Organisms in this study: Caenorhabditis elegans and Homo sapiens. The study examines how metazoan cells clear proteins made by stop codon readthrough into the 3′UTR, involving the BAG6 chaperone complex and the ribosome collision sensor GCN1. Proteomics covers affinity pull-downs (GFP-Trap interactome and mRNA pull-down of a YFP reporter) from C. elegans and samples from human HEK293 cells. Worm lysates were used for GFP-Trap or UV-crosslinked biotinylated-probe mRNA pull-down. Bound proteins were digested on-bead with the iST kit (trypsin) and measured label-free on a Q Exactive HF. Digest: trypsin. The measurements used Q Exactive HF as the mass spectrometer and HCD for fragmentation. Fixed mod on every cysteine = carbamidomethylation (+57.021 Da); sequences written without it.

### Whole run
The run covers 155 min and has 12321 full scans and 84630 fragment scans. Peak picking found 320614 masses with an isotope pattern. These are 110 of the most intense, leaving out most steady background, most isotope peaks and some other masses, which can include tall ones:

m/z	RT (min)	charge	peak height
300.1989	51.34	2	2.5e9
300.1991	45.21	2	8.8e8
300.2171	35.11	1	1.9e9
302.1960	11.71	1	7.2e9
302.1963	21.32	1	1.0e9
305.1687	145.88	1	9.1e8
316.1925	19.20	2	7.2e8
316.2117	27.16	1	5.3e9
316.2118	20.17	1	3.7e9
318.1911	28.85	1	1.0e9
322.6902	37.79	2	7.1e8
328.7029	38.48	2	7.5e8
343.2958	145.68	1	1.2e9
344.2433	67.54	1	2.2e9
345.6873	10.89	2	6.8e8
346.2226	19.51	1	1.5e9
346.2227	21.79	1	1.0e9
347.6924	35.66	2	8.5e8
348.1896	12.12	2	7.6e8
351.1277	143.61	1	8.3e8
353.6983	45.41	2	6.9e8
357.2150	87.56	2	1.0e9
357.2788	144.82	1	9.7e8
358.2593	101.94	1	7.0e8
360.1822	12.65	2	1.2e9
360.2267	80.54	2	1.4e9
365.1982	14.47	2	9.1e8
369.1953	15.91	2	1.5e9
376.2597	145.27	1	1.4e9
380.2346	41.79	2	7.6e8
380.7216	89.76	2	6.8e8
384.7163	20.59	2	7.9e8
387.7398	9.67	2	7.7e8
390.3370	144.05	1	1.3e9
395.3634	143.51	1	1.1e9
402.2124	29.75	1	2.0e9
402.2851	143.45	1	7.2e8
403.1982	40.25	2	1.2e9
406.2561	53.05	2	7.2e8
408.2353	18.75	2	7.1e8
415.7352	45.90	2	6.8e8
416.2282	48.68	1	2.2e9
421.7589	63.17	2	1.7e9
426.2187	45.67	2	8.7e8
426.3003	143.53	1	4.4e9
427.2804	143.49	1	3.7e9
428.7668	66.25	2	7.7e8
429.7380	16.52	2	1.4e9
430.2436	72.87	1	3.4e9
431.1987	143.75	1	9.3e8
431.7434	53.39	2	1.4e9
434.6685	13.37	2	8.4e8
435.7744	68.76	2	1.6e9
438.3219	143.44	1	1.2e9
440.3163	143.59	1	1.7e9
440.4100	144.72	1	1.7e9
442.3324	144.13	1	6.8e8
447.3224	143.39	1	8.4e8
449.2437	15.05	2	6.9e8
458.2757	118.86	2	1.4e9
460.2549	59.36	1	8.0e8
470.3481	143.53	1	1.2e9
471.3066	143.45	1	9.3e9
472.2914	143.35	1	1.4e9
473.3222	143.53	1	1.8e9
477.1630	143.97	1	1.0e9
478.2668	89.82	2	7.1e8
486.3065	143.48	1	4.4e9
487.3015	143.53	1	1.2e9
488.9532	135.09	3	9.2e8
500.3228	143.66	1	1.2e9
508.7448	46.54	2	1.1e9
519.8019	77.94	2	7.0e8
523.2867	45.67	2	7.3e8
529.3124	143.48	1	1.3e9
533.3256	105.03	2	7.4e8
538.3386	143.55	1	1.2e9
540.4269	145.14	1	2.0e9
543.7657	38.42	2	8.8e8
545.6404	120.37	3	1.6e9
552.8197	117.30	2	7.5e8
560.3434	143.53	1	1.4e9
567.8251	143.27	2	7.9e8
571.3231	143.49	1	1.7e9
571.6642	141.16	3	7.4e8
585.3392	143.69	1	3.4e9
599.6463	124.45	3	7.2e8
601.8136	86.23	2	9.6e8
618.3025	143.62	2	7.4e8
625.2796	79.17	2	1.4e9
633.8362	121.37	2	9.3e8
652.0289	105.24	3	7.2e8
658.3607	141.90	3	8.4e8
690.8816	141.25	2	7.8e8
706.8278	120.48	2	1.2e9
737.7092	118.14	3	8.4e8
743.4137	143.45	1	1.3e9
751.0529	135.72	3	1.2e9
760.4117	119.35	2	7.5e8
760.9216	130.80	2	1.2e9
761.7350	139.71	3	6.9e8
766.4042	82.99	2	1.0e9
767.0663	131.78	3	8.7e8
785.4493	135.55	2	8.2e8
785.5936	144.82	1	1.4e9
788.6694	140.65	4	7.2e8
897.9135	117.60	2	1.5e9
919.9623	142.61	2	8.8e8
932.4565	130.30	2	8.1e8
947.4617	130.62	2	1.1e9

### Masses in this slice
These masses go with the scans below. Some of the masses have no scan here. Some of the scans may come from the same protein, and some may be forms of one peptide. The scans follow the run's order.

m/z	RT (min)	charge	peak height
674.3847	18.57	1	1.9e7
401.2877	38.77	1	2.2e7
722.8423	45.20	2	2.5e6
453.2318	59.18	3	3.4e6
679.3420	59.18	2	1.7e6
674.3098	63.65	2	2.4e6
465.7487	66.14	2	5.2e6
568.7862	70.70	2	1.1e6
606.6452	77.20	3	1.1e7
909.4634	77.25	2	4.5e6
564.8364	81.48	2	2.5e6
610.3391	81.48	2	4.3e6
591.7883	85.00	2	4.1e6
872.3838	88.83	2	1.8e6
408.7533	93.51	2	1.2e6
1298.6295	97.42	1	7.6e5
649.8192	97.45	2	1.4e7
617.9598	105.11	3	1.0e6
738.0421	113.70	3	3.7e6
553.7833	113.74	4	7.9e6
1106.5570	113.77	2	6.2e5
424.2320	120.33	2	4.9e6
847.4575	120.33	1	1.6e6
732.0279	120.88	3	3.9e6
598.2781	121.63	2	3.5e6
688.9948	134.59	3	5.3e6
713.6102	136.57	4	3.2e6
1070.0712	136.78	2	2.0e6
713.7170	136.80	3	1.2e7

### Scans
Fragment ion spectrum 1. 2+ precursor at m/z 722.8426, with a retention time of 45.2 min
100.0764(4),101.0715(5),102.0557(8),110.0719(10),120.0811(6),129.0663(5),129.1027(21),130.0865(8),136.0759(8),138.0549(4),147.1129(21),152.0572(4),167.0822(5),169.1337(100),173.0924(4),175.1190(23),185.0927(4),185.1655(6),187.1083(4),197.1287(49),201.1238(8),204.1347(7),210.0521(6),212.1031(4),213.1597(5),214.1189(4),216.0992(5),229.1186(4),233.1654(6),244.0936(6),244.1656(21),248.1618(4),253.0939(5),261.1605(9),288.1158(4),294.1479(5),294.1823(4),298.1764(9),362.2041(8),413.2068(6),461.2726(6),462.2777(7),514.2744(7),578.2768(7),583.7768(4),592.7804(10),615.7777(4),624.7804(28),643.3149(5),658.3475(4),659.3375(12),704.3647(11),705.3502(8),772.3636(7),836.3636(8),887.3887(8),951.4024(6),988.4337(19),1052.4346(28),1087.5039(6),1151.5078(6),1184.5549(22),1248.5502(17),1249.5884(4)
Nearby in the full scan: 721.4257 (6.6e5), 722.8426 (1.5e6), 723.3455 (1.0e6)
What it could be:
1) PVPVTDEEGM(ox)AAGR | high, 99%
Matched peaks: y1+ 175.12; y6+ 578.28; y8+ 836.36; y9+ 951.40; y10+ 1052.43; y11+ 1151.51; y12+ 1248.55; y12++ 624.78; b2+ 197.13; b3+ 294.18; y6-CH4SO+ 514.27; y7-CH4SO+ 643.31; y8-CH4SO+ 772.36; y9-CH4SO+ 887.39; y10-CH4SO+ 988.43; y11-CH4SO+ 1087.50; y12-CH4SO+ 1184.55; y12-CH4SO++ 592.78; y12-H2O++ 615.78; a2+ 169.13; int(AG-CO) 101.07; int(AG) 129.07; int(VT) 201.12; int(PVT) 298.18; int(PVTD) 413.21; imm E 102.06

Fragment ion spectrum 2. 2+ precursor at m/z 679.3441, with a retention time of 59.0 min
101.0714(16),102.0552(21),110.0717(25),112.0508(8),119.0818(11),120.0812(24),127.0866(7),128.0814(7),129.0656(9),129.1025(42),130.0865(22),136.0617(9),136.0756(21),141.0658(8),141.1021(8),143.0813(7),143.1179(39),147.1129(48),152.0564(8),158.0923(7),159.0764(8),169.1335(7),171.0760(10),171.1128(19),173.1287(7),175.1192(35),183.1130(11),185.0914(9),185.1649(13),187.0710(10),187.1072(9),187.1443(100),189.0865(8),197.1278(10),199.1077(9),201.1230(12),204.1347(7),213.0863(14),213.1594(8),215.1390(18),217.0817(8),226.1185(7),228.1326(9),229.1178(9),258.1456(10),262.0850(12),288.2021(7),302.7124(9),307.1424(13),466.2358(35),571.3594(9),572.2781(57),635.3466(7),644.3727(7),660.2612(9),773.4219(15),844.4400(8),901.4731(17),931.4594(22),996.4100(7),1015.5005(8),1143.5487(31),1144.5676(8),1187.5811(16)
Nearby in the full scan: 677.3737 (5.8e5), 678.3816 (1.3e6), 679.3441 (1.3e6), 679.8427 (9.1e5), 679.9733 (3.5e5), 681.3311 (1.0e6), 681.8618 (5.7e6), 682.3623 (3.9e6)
What it could be:
1) TIPDIRPEECK | fairly high, 90%
Matched peaks: y1+ 147.11; y2+ 307.14; y7+ 931.46; y7++ 466.24; y9+ 1143.55; y9++ 572.28; b2+ 215.14; y1-H2O+ 129.10; y1-NH3+ 130.09; b2-H2O+ 197.13; a2+ 187.14; imm E 102.06

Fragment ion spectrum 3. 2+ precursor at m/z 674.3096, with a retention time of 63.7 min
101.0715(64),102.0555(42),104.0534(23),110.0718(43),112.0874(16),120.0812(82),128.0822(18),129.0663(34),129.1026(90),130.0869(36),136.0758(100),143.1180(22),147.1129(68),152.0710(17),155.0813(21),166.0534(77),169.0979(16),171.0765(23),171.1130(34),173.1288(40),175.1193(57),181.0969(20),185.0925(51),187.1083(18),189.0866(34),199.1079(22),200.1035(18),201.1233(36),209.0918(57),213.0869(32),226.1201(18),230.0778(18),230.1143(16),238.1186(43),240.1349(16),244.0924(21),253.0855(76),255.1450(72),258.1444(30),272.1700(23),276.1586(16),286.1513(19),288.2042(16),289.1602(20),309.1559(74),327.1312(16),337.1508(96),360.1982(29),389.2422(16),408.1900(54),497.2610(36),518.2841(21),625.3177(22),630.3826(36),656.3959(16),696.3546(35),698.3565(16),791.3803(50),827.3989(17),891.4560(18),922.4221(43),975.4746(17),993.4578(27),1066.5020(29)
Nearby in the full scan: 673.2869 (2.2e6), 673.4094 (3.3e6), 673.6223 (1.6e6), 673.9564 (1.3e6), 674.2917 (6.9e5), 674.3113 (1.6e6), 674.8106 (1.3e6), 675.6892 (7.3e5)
What it could be:
1) EPGAAMSADELEK | high, 99%
Matched peaks: y1+ 147.11; y2+ 276.16; y3+ 389.24; y4+ 518.28; y7+ 791.38; y8+ 922.42; y9+ 993.46; y1-H2O+ 129.10; y1-NH3+ 130.09; y2-H2O+ 258.14; b2-H2O+ 209.09; b4-H2O+ 337.15; b5-H2O+ 408.19; a1+ 102.06; a2+ 199.11; int(GAA) 200.10; int(PGA) 226.12; imm M 104.05

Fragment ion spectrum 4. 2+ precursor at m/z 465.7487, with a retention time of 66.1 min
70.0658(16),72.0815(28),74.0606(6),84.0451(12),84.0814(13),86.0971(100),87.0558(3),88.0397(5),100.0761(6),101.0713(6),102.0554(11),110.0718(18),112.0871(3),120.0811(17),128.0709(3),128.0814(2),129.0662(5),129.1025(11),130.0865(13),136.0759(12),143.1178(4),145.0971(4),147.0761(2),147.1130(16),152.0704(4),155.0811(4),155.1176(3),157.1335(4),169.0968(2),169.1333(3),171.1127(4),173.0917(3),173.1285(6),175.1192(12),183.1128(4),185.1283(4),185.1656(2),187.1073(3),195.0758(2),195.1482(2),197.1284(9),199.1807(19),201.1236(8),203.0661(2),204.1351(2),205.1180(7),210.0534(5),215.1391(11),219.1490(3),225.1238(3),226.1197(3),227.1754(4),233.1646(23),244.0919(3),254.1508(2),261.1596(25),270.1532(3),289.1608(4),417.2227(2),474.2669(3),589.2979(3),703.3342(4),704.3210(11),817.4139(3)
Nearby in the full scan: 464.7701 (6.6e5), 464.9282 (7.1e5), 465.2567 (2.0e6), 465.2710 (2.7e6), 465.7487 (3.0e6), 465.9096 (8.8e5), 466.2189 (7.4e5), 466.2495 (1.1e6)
What it could be:
1) LLDDEIGR | high, 99%
Matched peaks: y1+ 175.12; y4+ 474.27; y5+ 589.30; y6+ 704.32; b2+ 227.18; a2+ 199.18; imm E-H2O 84.05; imm L/I 86.10; imm D 88.04; imm E 102.06; imm R-NH3 112.09

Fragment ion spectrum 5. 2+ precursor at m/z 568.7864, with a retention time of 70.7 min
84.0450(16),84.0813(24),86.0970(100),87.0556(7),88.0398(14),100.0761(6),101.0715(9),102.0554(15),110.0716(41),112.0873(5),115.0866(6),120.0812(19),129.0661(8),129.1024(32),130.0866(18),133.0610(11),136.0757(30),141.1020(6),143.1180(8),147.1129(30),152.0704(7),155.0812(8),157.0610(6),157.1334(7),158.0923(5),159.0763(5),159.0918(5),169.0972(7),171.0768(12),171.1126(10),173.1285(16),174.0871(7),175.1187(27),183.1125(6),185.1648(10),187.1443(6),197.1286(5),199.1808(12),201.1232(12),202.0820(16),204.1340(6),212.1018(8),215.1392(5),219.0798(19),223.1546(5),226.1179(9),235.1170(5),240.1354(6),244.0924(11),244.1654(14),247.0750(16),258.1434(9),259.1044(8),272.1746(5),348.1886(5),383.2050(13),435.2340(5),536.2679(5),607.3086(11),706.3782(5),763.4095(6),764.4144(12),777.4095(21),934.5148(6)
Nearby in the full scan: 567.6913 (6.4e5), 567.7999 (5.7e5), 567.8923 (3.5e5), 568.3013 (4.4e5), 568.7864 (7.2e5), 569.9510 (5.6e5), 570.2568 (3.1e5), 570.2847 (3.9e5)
What it could be:
1) DMIGIASTGSGK | high, 99%
Matched peaks: y1+ 147.11; y2+ 204.13; y4+ 348.19; y6+ 536.27; y7+ 607.31; y9+ 777.41; b2+ 247.08; y1-H2O+ 129.10; y1-NH3+ 130.09; a1+ 88.04; a2+ 219.08; int(GSG) 202.08; imm K-NH3 84.08; imm L/I 86.10

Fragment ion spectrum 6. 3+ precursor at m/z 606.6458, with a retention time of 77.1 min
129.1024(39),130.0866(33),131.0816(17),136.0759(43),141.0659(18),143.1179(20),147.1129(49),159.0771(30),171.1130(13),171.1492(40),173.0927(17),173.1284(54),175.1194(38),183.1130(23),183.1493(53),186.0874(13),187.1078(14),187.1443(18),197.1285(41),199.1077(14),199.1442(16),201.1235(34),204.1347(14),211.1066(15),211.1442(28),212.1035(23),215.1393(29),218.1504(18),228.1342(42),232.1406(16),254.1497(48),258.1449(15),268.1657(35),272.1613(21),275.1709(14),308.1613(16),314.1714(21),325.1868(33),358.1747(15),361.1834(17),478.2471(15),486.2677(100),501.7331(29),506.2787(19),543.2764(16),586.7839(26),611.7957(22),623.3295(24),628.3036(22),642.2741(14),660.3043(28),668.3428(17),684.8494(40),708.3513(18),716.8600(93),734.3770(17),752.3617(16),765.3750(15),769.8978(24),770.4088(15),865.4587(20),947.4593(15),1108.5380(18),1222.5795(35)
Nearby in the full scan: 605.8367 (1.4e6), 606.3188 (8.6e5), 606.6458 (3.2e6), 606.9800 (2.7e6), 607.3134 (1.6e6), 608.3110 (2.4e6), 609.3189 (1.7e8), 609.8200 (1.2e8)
What it could be:
1) ASINPLNNELEHPNQK | high, 99%
Matched peaks: y1+ 147.11; y2+ 275.17; y4+ 486.27; y5+ 623.33; y6+ 752.36; y7+ 865.46; y9+ 1108.54; y10+ 1222.58; y10++ 611.80; y11++ 668.34; y12++ 716.86; b2+ 159.08; b3+ 272.16; y1-H2O+ 129.10; y1-NH3+ 130.09; y2-NH3+ 258.14; y12-NH3++ 708.35; y13-NH3++ 765.38; b2-H2O+ 141.07; b3-H2O+ 254.15; a2+ 131.08; int(INP) 325.19

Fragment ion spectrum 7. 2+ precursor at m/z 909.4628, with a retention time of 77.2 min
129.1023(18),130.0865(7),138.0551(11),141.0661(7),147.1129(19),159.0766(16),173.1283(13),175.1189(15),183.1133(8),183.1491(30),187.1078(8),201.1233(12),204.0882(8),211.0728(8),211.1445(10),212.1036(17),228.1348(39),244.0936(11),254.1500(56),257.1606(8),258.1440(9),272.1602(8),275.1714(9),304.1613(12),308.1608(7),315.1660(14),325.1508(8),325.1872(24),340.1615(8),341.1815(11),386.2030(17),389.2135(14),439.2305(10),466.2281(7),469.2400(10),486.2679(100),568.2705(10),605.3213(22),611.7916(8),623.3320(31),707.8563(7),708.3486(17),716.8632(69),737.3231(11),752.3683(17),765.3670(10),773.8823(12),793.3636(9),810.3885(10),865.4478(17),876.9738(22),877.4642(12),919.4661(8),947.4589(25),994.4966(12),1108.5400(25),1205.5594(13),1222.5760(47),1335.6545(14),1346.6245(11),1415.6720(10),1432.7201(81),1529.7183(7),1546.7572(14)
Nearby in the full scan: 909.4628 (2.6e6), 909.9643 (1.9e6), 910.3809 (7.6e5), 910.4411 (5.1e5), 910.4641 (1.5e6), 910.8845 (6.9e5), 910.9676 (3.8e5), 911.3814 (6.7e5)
The same neutral mass as scan 6, at another charge and at about the same time. Recurring here: scan 6's y4+, y5+, y6+, y7+, y9+, y10+, y10++ and y12++.
What it could be:
1) ASINPLNNELEHPNQK | high, 99%
Matched peaks: y1+ 147.11; y2+ 275.17; y3+ 389.21; y4+ 486.27; y5+ 623.33; y6+ 752.37; y7+ 865.45; y8+ 994.50; y9+ 1108.54; y10+ 1222.58; y10++ 611.79; y11+ 1335.65; y12+ 1432.72; y12++ 716.86; y13+ 1546.76; y13++ 773.88; b2+ 159.08; b3+ 272.16; b4+ 386.20; y1-H2O+ 129.10; y1-NH3+ 130.09; y2-H2O+ 257.16; y2-NH3+ 258.14; y4-NH3+ 469.24; y10-NH3+ 1205.56; y12-H2O++ 707.86; y12-NH3++ 708.35; y13-NH3+ 1529.72; y13-NH3++ 765.37; b2-H2O+ 141.07; b3-H2O+ 254.15; b5-NH3+ 466.23; int(SI-CO) 173.13; int(SI-H2O) 183.11; int(PL-CO) 183.15; int(SI) 201.12; int(PL) 211.14; int(NP) 212.10; int(IN) 228.13; int(NE) 244.09; int(SIN) 315.17; int(INP) 325.19; int(PNQ) 340.16; int(NPLN) 439.23; int(PLNNE) 568.27

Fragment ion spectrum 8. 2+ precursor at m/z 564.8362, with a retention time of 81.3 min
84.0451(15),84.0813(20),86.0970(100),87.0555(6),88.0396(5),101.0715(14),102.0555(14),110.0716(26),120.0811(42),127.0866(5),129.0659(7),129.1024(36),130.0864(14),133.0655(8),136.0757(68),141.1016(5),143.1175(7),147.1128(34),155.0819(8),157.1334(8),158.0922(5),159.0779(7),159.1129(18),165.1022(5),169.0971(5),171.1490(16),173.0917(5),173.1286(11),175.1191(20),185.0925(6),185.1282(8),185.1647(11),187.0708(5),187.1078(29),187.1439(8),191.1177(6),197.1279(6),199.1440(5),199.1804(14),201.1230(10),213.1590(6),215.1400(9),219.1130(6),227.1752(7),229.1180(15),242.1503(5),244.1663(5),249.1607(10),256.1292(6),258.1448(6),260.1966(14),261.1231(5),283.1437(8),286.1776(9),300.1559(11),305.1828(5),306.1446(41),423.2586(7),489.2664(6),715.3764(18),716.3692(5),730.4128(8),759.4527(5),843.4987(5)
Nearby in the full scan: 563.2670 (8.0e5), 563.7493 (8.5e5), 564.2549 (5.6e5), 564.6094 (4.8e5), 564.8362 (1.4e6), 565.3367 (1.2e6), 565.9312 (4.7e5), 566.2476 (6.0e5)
What it could be:
1) SVVLLQGGVEK | high, 99%
Matched peaks: y1+ 147.11; y5+ 489.27; y7+ 730.41; y8+ 843.50; b2+ 187.11; b3+ 286.18; y1-H2O+ 129.10; y1-NH3+ 130.09; y2-H2O+ 258.14; y6-H2O++ 300.16; b2-H2O+ 169.10; a2+ 159.11; imm E-H2O 84.05; imm K-NH3 84.08; imm L/I 86.10; imm Q 101.07; imm E 102.06

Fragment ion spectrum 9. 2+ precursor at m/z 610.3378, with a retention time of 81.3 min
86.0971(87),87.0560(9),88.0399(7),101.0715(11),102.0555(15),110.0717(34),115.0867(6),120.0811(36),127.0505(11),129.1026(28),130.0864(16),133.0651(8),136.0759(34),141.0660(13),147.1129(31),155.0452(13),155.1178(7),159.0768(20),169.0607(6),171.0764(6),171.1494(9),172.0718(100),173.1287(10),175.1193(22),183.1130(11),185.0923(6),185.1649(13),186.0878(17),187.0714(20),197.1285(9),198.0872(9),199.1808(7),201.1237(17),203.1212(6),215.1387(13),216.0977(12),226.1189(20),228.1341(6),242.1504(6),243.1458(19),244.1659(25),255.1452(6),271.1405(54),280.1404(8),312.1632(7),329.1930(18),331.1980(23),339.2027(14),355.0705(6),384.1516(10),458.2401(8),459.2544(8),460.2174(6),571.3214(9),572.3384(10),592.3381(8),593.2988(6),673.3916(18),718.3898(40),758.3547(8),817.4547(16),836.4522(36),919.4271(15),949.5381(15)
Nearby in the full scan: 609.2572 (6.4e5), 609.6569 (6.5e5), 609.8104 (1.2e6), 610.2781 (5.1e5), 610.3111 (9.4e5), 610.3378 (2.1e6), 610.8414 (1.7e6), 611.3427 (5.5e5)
What it could be:
1) GNVIYTLQSPK | high, 99%
Matched peaks: y1+ 147.11; y2+ 244.17; y3+ 331.20; y4+ 459.25; y5+ 572.34; y6+ 673.39; y7+ 836.45; y8+ 949.54; b2+ 172.07; b3+ 271.14; y1-H2O+ 129.10; y1-NH3+ 130.09; b2-NH3+ 155.05; a3+ 243.15; int(SP) 185.09; int(TL-H2O) 197.13; int(QS-H2O) 198.09; int(TL) 215.14; int(QS) 216.10; int(LQ) 242.15; imm L/I 86.10; imm N 87.06; imm Q 101.07; imm Y 136.08

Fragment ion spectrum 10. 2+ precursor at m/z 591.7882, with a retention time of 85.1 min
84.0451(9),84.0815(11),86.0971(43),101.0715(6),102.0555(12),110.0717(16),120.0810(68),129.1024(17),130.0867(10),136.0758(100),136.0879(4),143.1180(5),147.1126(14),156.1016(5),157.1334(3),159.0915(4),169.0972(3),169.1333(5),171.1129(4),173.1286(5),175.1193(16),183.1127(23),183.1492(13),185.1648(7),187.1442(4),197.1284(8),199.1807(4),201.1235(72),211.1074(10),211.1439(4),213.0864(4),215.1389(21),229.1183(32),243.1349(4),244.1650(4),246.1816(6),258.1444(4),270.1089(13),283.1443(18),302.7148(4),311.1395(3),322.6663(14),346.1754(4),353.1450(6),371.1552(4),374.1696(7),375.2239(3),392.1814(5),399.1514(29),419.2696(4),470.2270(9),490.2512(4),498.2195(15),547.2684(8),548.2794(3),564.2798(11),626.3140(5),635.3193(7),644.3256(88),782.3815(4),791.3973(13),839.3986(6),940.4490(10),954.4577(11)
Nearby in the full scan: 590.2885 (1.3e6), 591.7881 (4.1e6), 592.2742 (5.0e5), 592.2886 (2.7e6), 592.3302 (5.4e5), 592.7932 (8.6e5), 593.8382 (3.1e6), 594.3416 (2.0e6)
What it could be:
1) EVYFPGDEVK | high, 99%
Matched peaks: y1+ 147.11; y2+ 246.18; y3+ 375.22; y4+ 490.25; y5+ 547.27; y6+ 644.33; y6++ 322.67; y7+ 791.40; y8+ 954.46; b2+ 229.12; b3+ 392.18; y1-H2O+ 129.10; y1-NH3+ 130.09; y6-H2O+ 626.31; b2-H2O+ 211.11; b3-H2O+ 374.17; a1+ 102.06; a2+ 201.12; int(PGD) 270.11; int(YF-CO) 283.14; int(YF) 311.14; int(PGDE) 399.15; int(PGDEV) 498.22; imm E-H2O 84.05; imm K-NH3 84.08; imm F 120.08; imm Y 136.08

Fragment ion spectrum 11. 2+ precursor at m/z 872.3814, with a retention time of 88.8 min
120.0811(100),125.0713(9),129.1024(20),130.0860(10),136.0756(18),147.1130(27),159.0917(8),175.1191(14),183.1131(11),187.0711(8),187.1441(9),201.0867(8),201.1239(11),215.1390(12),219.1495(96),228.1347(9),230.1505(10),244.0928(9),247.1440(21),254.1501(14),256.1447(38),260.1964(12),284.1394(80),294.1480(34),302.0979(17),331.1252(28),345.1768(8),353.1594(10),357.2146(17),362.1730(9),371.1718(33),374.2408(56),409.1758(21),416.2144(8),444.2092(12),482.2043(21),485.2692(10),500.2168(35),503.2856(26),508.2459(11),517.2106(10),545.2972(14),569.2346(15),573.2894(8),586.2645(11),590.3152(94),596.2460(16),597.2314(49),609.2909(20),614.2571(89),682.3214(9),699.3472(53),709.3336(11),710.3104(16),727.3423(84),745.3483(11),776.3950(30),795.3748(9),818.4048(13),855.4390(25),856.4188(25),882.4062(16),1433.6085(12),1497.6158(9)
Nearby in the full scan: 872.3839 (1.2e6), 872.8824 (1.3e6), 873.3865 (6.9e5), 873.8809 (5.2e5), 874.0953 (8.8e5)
What it could be:
1) FVDGEDAQSWTVDM(ox)K | high, 99%
Matched peaks: y1+ 147.11; y2+ 294.15; y3+ 409.18; y4+ 508.25; y5+ 609.29; y6+ 795.37; y7+ 882.41; y13+ 1497.62; b2+ 247.14; b3+ 362.17; y1-H2O+ 129.10; y1-NH3+ 130.09; y2-CH4SO+ 230.15; y3-CH4SO+ 345.18; y5-CH4SO+ 545.30; y7-CH4SO+ 818.40; a2+ 219.15; int(DGE) 302.10; imm F 120.08; imm W 159.09

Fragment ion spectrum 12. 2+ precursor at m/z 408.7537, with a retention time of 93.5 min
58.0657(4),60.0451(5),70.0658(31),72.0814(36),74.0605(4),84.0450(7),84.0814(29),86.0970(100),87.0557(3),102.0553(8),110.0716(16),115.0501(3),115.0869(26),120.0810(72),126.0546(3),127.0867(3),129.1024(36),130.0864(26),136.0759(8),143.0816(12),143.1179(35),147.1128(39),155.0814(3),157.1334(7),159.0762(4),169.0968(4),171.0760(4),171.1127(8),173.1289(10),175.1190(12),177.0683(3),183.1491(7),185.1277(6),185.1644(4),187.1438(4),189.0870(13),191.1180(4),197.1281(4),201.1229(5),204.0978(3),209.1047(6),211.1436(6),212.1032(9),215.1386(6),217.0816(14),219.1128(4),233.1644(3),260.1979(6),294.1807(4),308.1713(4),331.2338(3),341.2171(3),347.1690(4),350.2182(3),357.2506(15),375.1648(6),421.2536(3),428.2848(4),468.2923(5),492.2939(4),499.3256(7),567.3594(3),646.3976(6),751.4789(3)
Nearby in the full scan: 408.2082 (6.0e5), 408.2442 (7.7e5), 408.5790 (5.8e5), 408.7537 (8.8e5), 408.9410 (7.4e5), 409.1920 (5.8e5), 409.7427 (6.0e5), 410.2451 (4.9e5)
What it could be:
1) GLFAAPIK | fairly high, 90%
Matched peaks: y1+ 147.11; y2+ 260.20; y3+ 357.25; y4+ 428.28; y5+ 499.33; y6+ 646.40; b2+ 171.11; y1-H2O+ 129.10; y1-NH3+ 130.09; a2+ 143.12; int(AA-CO) 115.09; int(AA) 143.08; int(AP) 169.10; int(PI-CO) 183.15; int(FA-CO) 191.12; int(PI) 211.14; int(FA) 219.11; imm P 70.07; imm K-NH3 84.08; imm L/I 86.10; imm F 120.08

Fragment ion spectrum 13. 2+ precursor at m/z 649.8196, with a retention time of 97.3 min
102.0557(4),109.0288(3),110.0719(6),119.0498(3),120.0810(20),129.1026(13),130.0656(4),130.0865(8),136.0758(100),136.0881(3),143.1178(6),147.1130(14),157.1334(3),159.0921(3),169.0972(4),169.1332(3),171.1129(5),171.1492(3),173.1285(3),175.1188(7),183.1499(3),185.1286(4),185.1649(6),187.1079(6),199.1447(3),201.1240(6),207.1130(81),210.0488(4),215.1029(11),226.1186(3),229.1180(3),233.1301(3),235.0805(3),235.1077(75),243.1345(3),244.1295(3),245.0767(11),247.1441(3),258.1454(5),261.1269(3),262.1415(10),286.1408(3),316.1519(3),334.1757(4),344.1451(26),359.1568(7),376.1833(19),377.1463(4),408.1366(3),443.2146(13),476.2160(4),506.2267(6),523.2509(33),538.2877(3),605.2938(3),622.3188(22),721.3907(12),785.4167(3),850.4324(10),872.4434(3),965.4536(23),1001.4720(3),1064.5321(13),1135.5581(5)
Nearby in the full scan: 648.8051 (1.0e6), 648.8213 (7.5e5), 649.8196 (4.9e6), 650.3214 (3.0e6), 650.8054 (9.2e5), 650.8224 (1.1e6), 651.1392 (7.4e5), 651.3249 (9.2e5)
What it could be:
1) YAVDEVVFNDK | high, 99%
Matched peaks: y1+ 147.11; y2+ 262.14; y3+ 376.18; y4+ 523.25; y5+ 622.32; y6+ 721.39; y7+ 850.43; y8+ 965.45; y9+ 1064.53; y10+ 1135.56; b2+ 235.11; b3+ 334.18; y1-H2O+ 129.10; y1-NH3+ 130.09; y2-H2O+ 244.13; y3-NH3+ 359.16; y4-NH3+ 506.23; y5-NH3+ 605.29; a2+ 207.11; int(AV-CO) 143.12; int(AV) 171.11; int(VV-CO) 171.15; int(VD-CO) 187.11; int(VV) 199.14; int(EV-CO) 201.12; int(VD) 215.10; int(EV) 229.12; int(DE) 245.08; int(VF) 247.14; int(AVD) 286.14; int(VDE) 344.15; int(FND) 377.15; int(VDEV) 443.21; int(VFND) 476.22; imm E 102.06; imm F 120.08; imm Y 136.08

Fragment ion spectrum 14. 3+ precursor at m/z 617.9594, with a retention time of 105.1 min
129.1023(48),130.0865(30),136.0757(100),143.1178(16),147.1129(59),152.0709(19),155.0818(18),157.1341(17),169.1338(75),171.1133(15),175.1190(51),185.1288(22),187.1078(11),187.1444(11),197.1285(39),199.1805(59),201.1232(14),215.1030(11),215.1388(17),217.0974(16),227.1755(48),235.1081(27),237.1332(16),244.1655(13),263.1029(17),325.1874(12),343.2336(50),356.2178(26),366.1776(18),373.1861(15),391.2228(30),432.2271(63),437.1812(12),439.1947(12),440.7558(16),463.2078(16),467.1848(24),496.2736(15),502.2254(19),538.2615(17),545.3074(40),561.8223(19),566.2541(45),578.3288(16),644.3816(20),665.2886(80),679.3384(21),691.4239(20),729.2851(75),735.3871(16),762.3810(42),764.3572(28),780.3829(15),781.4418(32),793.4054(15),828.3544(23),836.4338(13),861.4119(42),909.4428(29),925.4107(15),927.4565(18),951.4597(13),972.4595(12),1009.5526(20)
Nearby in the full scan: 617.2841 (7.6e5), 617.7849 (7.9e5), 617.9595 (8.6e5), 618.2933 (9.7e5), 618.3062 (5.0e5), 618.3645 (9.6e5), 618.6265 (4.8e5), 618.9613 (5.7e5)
What it could be:
1) AEEHVLTFPVYEM(ox)DR | high, 99%
Matched peaks: y1+ 175.12; y3+ 437.18; y5+ 729.29; y6+ 828.35; y7+ 925.41; y7++ 463.21; b4+ 467.18; b5+ 566.25; b6+ 679.34; b7+ 780.38; b8+ 927.46; y4-CH4SO+ 502.23; y5-CH4SO+ 665.29; y6-CH4SO+ 764.36; y7-CH4SO+ 861.41; b7-H2O+ 762.38; b8-H2O+ 909.44; a4+ 439.19; a5+ 538.26; int(EHV) 366.18; imm Y 136.08
Probable co-eluting peptide: ILEVHVLPGMK, 2+, precursor 618.36. Ions: y1+ 147.11; b2+ 227.18; b3+ 356.22; y4+ 432.23; y5+ 545.31; y6+ 644.38; y7+ 781.44; y9+ 1009.55

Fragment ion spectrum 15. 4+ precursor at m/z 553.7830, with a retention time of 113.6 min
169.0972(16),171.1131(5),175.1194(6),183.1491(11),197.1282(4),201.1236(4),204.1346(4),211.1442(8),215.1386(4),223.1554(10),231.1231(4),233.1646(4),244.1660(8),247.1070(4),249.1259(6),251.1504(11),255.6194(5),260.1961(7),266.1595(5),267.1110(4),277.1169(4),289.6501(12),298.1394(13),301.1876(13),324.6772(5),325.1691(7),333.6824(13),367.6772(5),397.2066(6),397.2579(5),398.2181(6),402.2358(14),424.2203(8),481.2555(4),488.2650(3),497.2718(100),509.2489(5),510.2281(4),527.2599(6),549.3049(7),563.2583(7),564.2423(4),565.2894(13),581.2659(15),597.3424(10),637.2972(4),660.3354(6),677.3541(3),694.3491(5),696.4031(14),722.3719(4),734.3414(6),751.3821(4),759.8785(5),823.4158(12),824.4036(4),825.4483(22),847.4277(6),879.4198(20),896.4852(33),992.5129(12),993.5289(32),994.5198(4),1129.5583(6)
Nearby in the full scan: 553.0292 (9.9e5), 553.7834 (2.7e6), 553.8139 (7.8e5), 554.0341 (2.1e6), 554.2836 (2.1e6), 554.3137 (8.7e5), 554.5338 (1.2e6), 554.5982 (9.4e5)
What it could be:
1) KHEDAIEFIHISDQFTGPK | high, 99%
Matched peaks: y2+ 244.17; y3+ 301.19; y4+ 402.24; y5+ 549.30; y6+ 677.35; y8+ 879.42; y9+ 992.51; y10+ 1129.56; y10++ 565.29; y13++ 759.88; b2+ 266.16; b4+ 510.23; b4++ 255.62; b5+ 581.27; b6+ 694.35; y6-NH3+ 660.34; y13-NH3++ 751.38; b4-NH3++ 247.11; b5-H2O+ 563.26; b5-NH3+ 564.24; b14-H2O++ 823.42; int(FIH) 398.22; int(EFIH) 527.26

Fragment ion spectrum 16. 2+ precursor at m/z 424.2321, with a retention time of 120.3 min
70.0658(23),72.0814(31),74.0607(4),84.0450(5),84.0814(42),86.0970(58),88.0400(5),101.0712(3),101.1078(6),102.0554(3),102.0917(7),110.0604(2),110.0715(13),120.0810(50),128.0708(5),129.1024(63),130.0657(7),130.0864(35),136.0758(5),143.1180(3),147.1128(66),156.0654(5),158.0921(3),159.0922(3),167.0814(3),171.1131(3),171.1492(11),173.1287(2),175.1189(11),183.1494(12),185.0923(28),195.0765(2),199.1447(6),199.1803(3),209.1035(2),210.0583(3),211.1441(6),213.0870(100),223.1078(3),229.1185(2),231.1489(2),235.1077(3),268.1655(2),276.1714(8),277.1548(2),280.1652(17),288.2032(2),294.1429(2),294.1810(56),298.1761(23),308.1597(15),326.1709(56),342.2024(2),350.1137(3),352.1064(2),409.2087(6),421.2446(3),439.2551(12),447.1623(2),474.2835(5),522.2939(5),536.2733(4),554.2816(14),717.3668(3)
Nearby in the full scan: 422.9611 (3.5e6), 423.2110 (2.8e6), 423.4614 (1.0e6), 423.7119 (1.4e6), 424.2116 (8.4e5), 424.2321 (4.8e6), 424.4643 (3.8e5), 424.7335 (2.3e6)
What it could be:
1) DPLLDFK | high, 98%
Matched peaks: y1+ 147.11; y2+ 294.18; y3+ 409.21; y4+ 522.29; b2+ 213.09; b3+ 326.17; b4+ 439.26; b5+ 554.28; y1-H2O+ 129.10; y1-NH3+ 130.09; y2-H2O+ 276.17; y2-NH3+ 277.15; b2-H2O+ 195.08; b3-H2O+ 308.16; b4-H2O+ 421.24; b5-H2O+ 536.27; a1+ 88.04; a2+ 185.09; a3+ 298.18; int(PL-CO) 183.15; int(PL) 211.14; int(LD) 229.12; int(LLD) 342.20; imm P 70.07; imm K-NH3 84.08; imm L/I 86.10; imm K 101.11; imm F 120.08

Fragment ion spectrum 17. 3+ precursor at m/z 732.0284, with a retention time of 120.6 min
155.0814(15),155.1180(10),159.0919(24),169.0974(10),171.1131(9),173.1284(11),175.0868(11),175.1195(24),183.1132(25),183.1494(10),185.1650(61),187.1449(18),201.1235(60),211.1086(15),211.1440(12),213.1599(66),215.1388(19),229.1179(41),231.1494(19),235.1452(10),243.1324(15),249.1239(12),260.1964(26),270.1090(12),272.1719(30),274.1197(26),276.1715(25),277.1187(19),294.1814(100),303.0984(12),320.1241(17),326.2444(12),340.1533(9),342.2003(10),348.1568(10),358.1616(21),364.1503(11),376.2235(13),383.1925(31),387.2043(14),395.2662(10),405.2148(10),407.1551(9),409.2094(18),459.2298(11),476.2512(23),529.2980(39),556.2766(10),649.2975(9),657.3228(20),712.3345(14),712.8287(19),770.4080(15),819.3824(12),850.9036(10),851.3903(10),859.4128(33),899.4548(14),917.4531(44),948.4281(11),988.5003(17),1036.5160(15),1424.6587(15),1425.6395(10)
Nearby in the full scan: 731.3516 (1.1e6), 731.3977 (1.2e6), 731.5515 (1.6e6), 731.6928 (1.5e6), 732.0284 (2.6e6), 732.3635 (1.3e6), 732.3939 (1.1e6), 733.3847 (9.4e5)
What it could be:
1) KFEAPGLDGNQHEITFDFK isolated at M+1 | high, 99%
Matched peaks: y2+ 294.18; y3+ 409.21; y4+ 556.28; y5+ 657.32; y6+ 770.41; y7+ 899.45; y8+ 1036.52; y15++ 859.41; b2+ 276.17; b3+ 405.21; b4+ 476.25; b13++ 712.33; y15-NH3++ 850.90; b3-H2O+ 387.20; b4-NH3+ 459.23; int(FEA) 348.16; int(TFD) 364.15; int(PGLD) 383.19

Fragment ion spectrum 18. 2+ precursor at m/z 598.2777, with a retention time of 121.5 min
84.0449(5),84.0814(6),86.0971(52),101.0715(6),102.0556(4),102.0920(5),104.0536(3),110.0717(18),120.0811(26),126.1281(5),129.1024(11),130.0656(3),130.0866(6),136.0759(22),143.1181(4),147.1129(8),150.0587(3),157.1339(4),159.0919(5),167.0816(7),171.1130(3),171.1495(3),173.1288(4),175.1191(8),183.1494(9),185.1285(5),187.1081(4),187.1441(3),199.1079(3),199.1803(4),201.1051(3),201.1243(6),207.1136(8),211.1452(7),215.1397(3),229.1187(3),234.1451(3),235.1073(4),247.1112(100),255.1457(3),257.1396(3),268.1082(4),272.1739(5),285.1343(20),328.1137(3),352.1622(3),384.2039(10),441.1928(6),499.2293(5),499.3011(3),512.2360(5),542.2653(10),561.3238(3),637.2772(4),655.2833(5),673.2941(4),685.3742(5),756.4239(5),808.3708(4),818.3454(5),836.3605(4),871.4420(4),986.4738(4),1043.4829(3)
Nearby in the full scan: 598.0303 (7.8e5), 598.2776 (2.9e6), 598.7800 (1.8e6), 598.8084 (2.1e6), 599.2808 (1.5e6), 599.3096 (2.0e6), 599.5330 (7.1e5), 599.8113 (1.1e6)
What it could be: no peptide assigned

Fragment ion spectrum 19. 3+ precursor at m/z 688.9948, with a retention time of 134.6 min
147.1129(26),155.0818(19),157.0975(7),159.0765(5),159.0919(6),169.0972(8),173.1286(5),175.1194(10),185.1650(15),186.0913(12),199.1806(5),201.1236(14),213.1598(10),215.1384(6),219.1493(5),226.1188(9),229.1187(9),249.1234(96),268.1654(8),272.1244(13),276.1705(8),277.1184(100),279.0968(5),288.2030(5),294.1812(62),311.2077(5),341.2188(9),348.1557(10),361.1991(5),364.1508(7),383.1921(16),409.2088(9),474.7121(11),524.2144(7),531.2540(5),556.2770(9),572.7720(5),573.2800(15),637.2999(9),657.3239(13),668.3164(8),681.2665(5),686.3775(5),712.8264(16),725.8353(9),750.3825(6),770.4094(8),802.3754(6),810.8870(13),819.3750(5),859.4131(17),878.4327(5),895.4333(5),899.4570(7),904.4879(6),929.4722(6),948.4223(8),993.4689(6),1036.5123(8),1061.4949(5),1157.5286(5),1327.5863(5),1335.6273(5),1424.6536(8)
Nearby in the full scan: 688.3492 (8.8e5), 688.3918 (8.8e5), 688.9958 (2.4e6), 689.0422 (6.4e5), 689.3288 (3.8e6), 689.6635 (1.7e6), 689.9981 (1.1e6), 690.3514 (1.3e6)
What it could be:
1) FEAPGLDGNQHEITFDFK | high, 99%
Matched peaks: y1+ 147.11; y2+ 294.18; y3+ 409.21; y4+ 556.28; y5+ 657.32; y6+ 770.41; y7+ 899.46; y8+ 1036.51; y11+ 1335.63; y11++ 668.32; y12++ 725.84; y14++ 810.89; y15++ 859.41; y15+++ 573.28; b2+ 277.12; b3+ 348.16; y2-H2O+ 276.17; y14-NH3++ 802.38; a2+ 249.12; int(PG) 155.08; int(AP) 169.10; int(LD-CO) 201.12; int(IT) 215.14; int(APG) 226.12; int(LD) 229.12; int(PGL) 268.17; int(TFD) 364.15; int(PGLD) 383.19

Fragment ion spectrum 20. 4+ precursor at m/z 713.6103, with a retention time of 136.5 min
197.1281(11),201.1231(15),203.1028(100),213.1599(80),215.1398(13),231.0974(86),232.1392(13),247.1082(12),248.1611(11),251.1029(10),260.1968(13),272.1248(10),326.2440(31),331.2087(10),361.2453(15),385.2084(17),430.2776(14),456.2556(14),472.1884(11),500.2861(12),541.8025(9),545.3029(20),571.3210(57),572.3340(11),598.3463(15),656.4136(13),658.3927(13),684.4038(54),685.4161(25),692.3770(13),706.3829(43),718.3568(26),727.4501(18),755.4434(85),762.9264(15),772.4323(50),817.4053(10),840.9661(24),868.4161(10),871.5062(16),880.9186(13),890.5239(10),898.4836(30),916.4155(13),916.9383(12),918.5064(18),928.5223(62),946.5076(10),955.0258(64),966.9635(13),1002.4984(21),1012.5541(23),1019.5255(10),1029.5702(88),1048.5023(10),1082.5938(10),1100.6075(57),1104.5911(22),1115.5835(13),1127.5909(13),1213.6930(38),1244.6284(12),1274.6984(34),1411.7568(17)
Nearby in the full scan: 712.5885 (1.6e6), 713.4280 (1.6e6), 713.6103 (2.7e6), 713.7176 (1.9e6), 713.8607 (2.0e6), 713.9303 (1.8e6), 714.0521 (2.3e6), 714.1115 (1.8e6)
What it could be:
1) RLTEALAYTASEYHEIGQVFDAHTK isolated at M+1 | high, 99%
Matched peaks: y2+ 248.16; y4+ 456.26; y6+ 718.36; y7+ 817.41; y9+ 1002.50; y10+ 1115.58; y11+ 1244.63; y15++ 880.92; y17++ 966.96; y18++ 1048.50; b4+ 500.29; b5+ 571.32; b6+ 684.40; b7+ 755.44; b8+ 918.51; b15++ 868.42; a6+ 656.41; a7+ 727.45; int(EALA) 385.21

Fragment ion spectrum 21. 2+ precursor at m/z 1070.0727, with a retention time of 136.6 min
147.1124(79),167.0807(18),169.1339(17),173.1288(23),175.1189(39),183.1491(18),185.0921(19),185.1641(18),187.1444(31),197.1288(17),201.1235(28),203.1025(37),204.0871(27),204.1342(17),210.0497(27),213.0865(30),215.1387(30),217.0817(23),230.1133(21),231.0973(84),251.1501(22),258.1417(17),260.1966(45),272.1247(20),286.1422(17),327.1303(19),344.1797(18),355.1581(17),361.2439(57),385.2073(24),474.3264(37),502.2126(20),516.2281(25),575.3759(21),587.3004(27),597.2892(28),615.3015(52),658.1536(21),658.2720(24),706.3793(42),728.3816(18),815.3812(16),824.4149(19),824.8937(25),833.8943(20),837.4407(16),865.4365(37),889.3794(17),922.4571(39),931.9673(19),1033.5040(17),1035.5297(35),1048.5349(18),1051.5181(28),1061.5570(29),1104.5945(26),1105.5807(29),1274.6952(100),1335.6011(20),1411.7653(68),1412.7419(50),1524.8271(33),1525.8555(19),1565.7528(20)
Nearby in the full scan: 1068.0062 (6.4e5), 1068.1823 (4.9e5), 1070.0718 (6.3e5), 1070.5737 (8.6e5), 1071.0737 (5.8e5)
What it could be:
1) TELDGVIHGLGNETQTLTIK | high, 99%
Matched peaks: y1+ 147.11; y2+ 260.20; y3+ 361.24; y4+ 474.33; y5+ 575.38; y10+ 1104.59; y12+ 1274.70; y13+ 1411.77; y13++ 706.38; y14+ 1524.83; b2+ 231.10; b3+ 344.18; b5+ 516.23; b6+ 615.30; b7+ 728.38; b8+ 865.44; b9+ 922.46; b10+ 1035.53; b2-H2O+ 213.09; b6-H2O+ 597.29; b16-NH3++ 824.89; b18-NH3++ 931.97; a2+ 203.10; a6+ 587.30; a8+ 837.44; prec-NH3++ 1061.56; int(TL-CO) 187.14; int(TL-H2O) 197.13; int(TL) 215.14; int(TQ) 230.11; int(IH) 251.15; int(DGV) 272.12; int(LDGV) 385.21

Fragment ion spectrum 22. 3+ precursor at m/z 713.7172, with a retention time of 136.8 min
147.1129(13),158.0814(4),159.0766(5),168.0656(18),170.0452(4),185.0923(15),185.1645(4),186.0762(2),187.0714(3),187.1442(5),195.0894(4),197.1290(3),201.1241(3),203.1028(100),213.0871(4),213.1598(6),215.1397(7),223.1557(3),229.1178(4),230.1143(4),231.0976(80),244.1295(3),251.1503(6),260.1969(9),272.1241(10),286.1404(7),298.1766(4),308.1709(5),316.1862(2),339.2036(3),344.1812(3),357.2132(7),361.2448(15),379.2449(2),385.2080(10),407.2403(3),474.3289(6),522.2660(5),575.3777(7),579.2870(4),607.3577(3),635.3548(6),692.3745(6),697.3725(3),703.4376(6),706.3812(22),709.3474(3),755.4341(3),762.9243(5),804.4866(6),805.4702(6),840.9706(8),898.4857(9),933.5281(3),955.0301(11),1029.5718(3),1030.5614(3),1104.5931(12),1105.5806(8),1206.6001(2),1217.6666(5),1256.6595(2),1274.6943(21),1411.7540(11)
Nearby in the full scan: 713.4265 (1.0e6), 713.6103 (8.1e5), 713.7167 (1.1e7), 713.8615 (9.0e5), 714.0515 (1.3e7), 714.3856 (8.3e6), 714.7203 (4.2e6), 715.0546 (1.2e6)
Same neutral mass as scan 21, in a different charge state and at about the same time. The peaks in common include that scan's y2+, y3+, y4+, y5+, y10+, y12+, y13+ and y13++.
What it could be:
1) TELDGVIHGLGNETQTLTIK | high, 99%
Matched peaks: y1+ 147.11; y2+ 260.20; y3+ 361.24; y4+ 474.33; y5+ 575.38; y6+ 703.44; y7+ 804.49; y8+ 933.53; y10+ 1104.59; y11+ 1217.67; y12+ 1274.69; y13+ 1411.75; y13++ 706.38; y14++ 762.92; y16++ 840.97; y17++ 898.49; y18++ 955.03; b2+ 231.10; b3+ 344.18; b12+ 1206.60; y13-H2O++ 697.37; b2-H2O+ 213.09; a2+ 203.10; a3+ 316.19; int(VI-CO) 185.16; int(TL-CO) 187.14; int(HG) 195.09; int(TL-H2O) 197.13; int(LD-CO) 201.12; int(VI) 213.16; int(TL) 215.14; int(IH-CO) 223.16; int(LD) 229.12; int(TQ) 230.11; int(IH) 251.15; int(DGV) 272.12; int(LDG) 286.14; int(IHG) 308.17; int(LDGV) 385.21; int(GVIH) 407.24

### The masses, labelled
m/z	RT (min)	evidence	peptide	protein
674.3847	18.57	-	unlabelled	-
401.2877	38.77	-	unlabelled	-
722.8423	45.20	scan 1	PVPVTDEEGM(ox)AAGR	gly-7
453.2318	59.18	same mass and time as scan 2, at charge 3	TIPDIRPEECK	gly-7
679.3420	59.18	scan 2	TIPDIRPEECK	gly-7
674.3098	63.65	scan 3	EPGAAMSADELEK	dcap-1
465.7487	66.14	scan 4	LLDDEIGR	gld-1
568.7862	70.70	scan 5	DMIGIASTGSGK	sacy-1
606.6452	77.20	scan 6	ASINPLNNELEHPNQK	cchl-1
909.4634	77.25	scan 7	ASINPLNNELEHPNQK	cchl-1
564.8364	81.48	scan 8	SVVLLQGGVEK	Xaa-Pro dipeptidase (O44995)
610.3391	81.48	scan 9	GNVIYTLQSPK	arrd-14
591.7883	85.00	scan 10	EVYFPGDEVK	arrd-14
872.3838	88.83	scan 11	FVDGEDAQSWTVDM(ox)K	arrd-14
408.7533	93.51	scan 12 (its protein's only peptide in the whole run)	GLFAAPIK	pxn-2 (rests on one peptide)
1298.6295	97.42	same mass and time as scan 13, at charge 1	YAVDEVVFNDK	Xaa-Pro dipeptidase (O44995)
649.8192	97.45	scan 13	YAVDEVVFNDK	Xaa-Pro dipeptidase (O44995)
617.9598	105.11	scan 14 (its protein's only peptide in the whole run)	AEEHVLTFPVYEM(ox)DR	daf-18 (rests on one peptide)
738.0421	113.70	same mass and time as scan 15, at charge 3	KHEDAIEFIHISDQFTGPK	ccdc-47
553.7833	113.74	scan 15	KHEDAIEFIHISDQFTGPK	ccdc-47
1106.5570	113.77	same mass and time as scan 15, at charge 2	KHEDAIEFIHISDQFTGPK	ccdc-47
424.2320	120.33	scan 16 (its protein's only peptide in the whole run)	DPLLDFK	SHOC1 (rests on one peptide)
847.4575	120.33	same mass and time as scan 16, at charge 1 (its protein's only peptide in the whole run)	DPLLDFK	SHOC1 (rests on one peptide)
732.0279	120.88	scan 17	KFEAPGLDGNQHEITFDFK isolated at M+1	lbp-4
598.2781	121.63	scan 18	unlabelled	-
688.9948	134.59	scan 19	FEAPGLDGNQHEITFDFK	lbp-4
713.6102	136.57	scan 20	RLTEALAYTASEYHEIGQVFDAHTK isolated at M+1	lst-4
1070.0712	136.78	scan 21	TELDGVIHGLGNETQTLTIK	eif-3.D
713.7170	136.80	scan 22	TELDGVIHGLGNETQTLTIK	eif-3.D

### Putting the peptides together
- Scans 1 and 2: 2 peptides of Probable N-acetylgalactosaminyltransferase 7 (gly-7, O61397). These scans cover residues 103-116 and 137-147 of its 601 residues.
- Scans 8 and 13: 2 peptides of Xaa-Pro dipeptidase (CELE_K12C11.1, O44995). These scans cover residues 36-46 and 115-125 of its 498 residues.
- Scans 9, 10 and 11: 3 peptides of Arrestin C-terminal-like domain-containing protein (arrd-14, O17983). These scans cover residues 15-24, 175-185 and 330-344 of its 356 residues.
- Scans 17 and 19: 2 peptides of Fatty acid-binding protein homolog 4 (lbp-4, Q23092). These scans cover residues 75-93 of its 145 residues.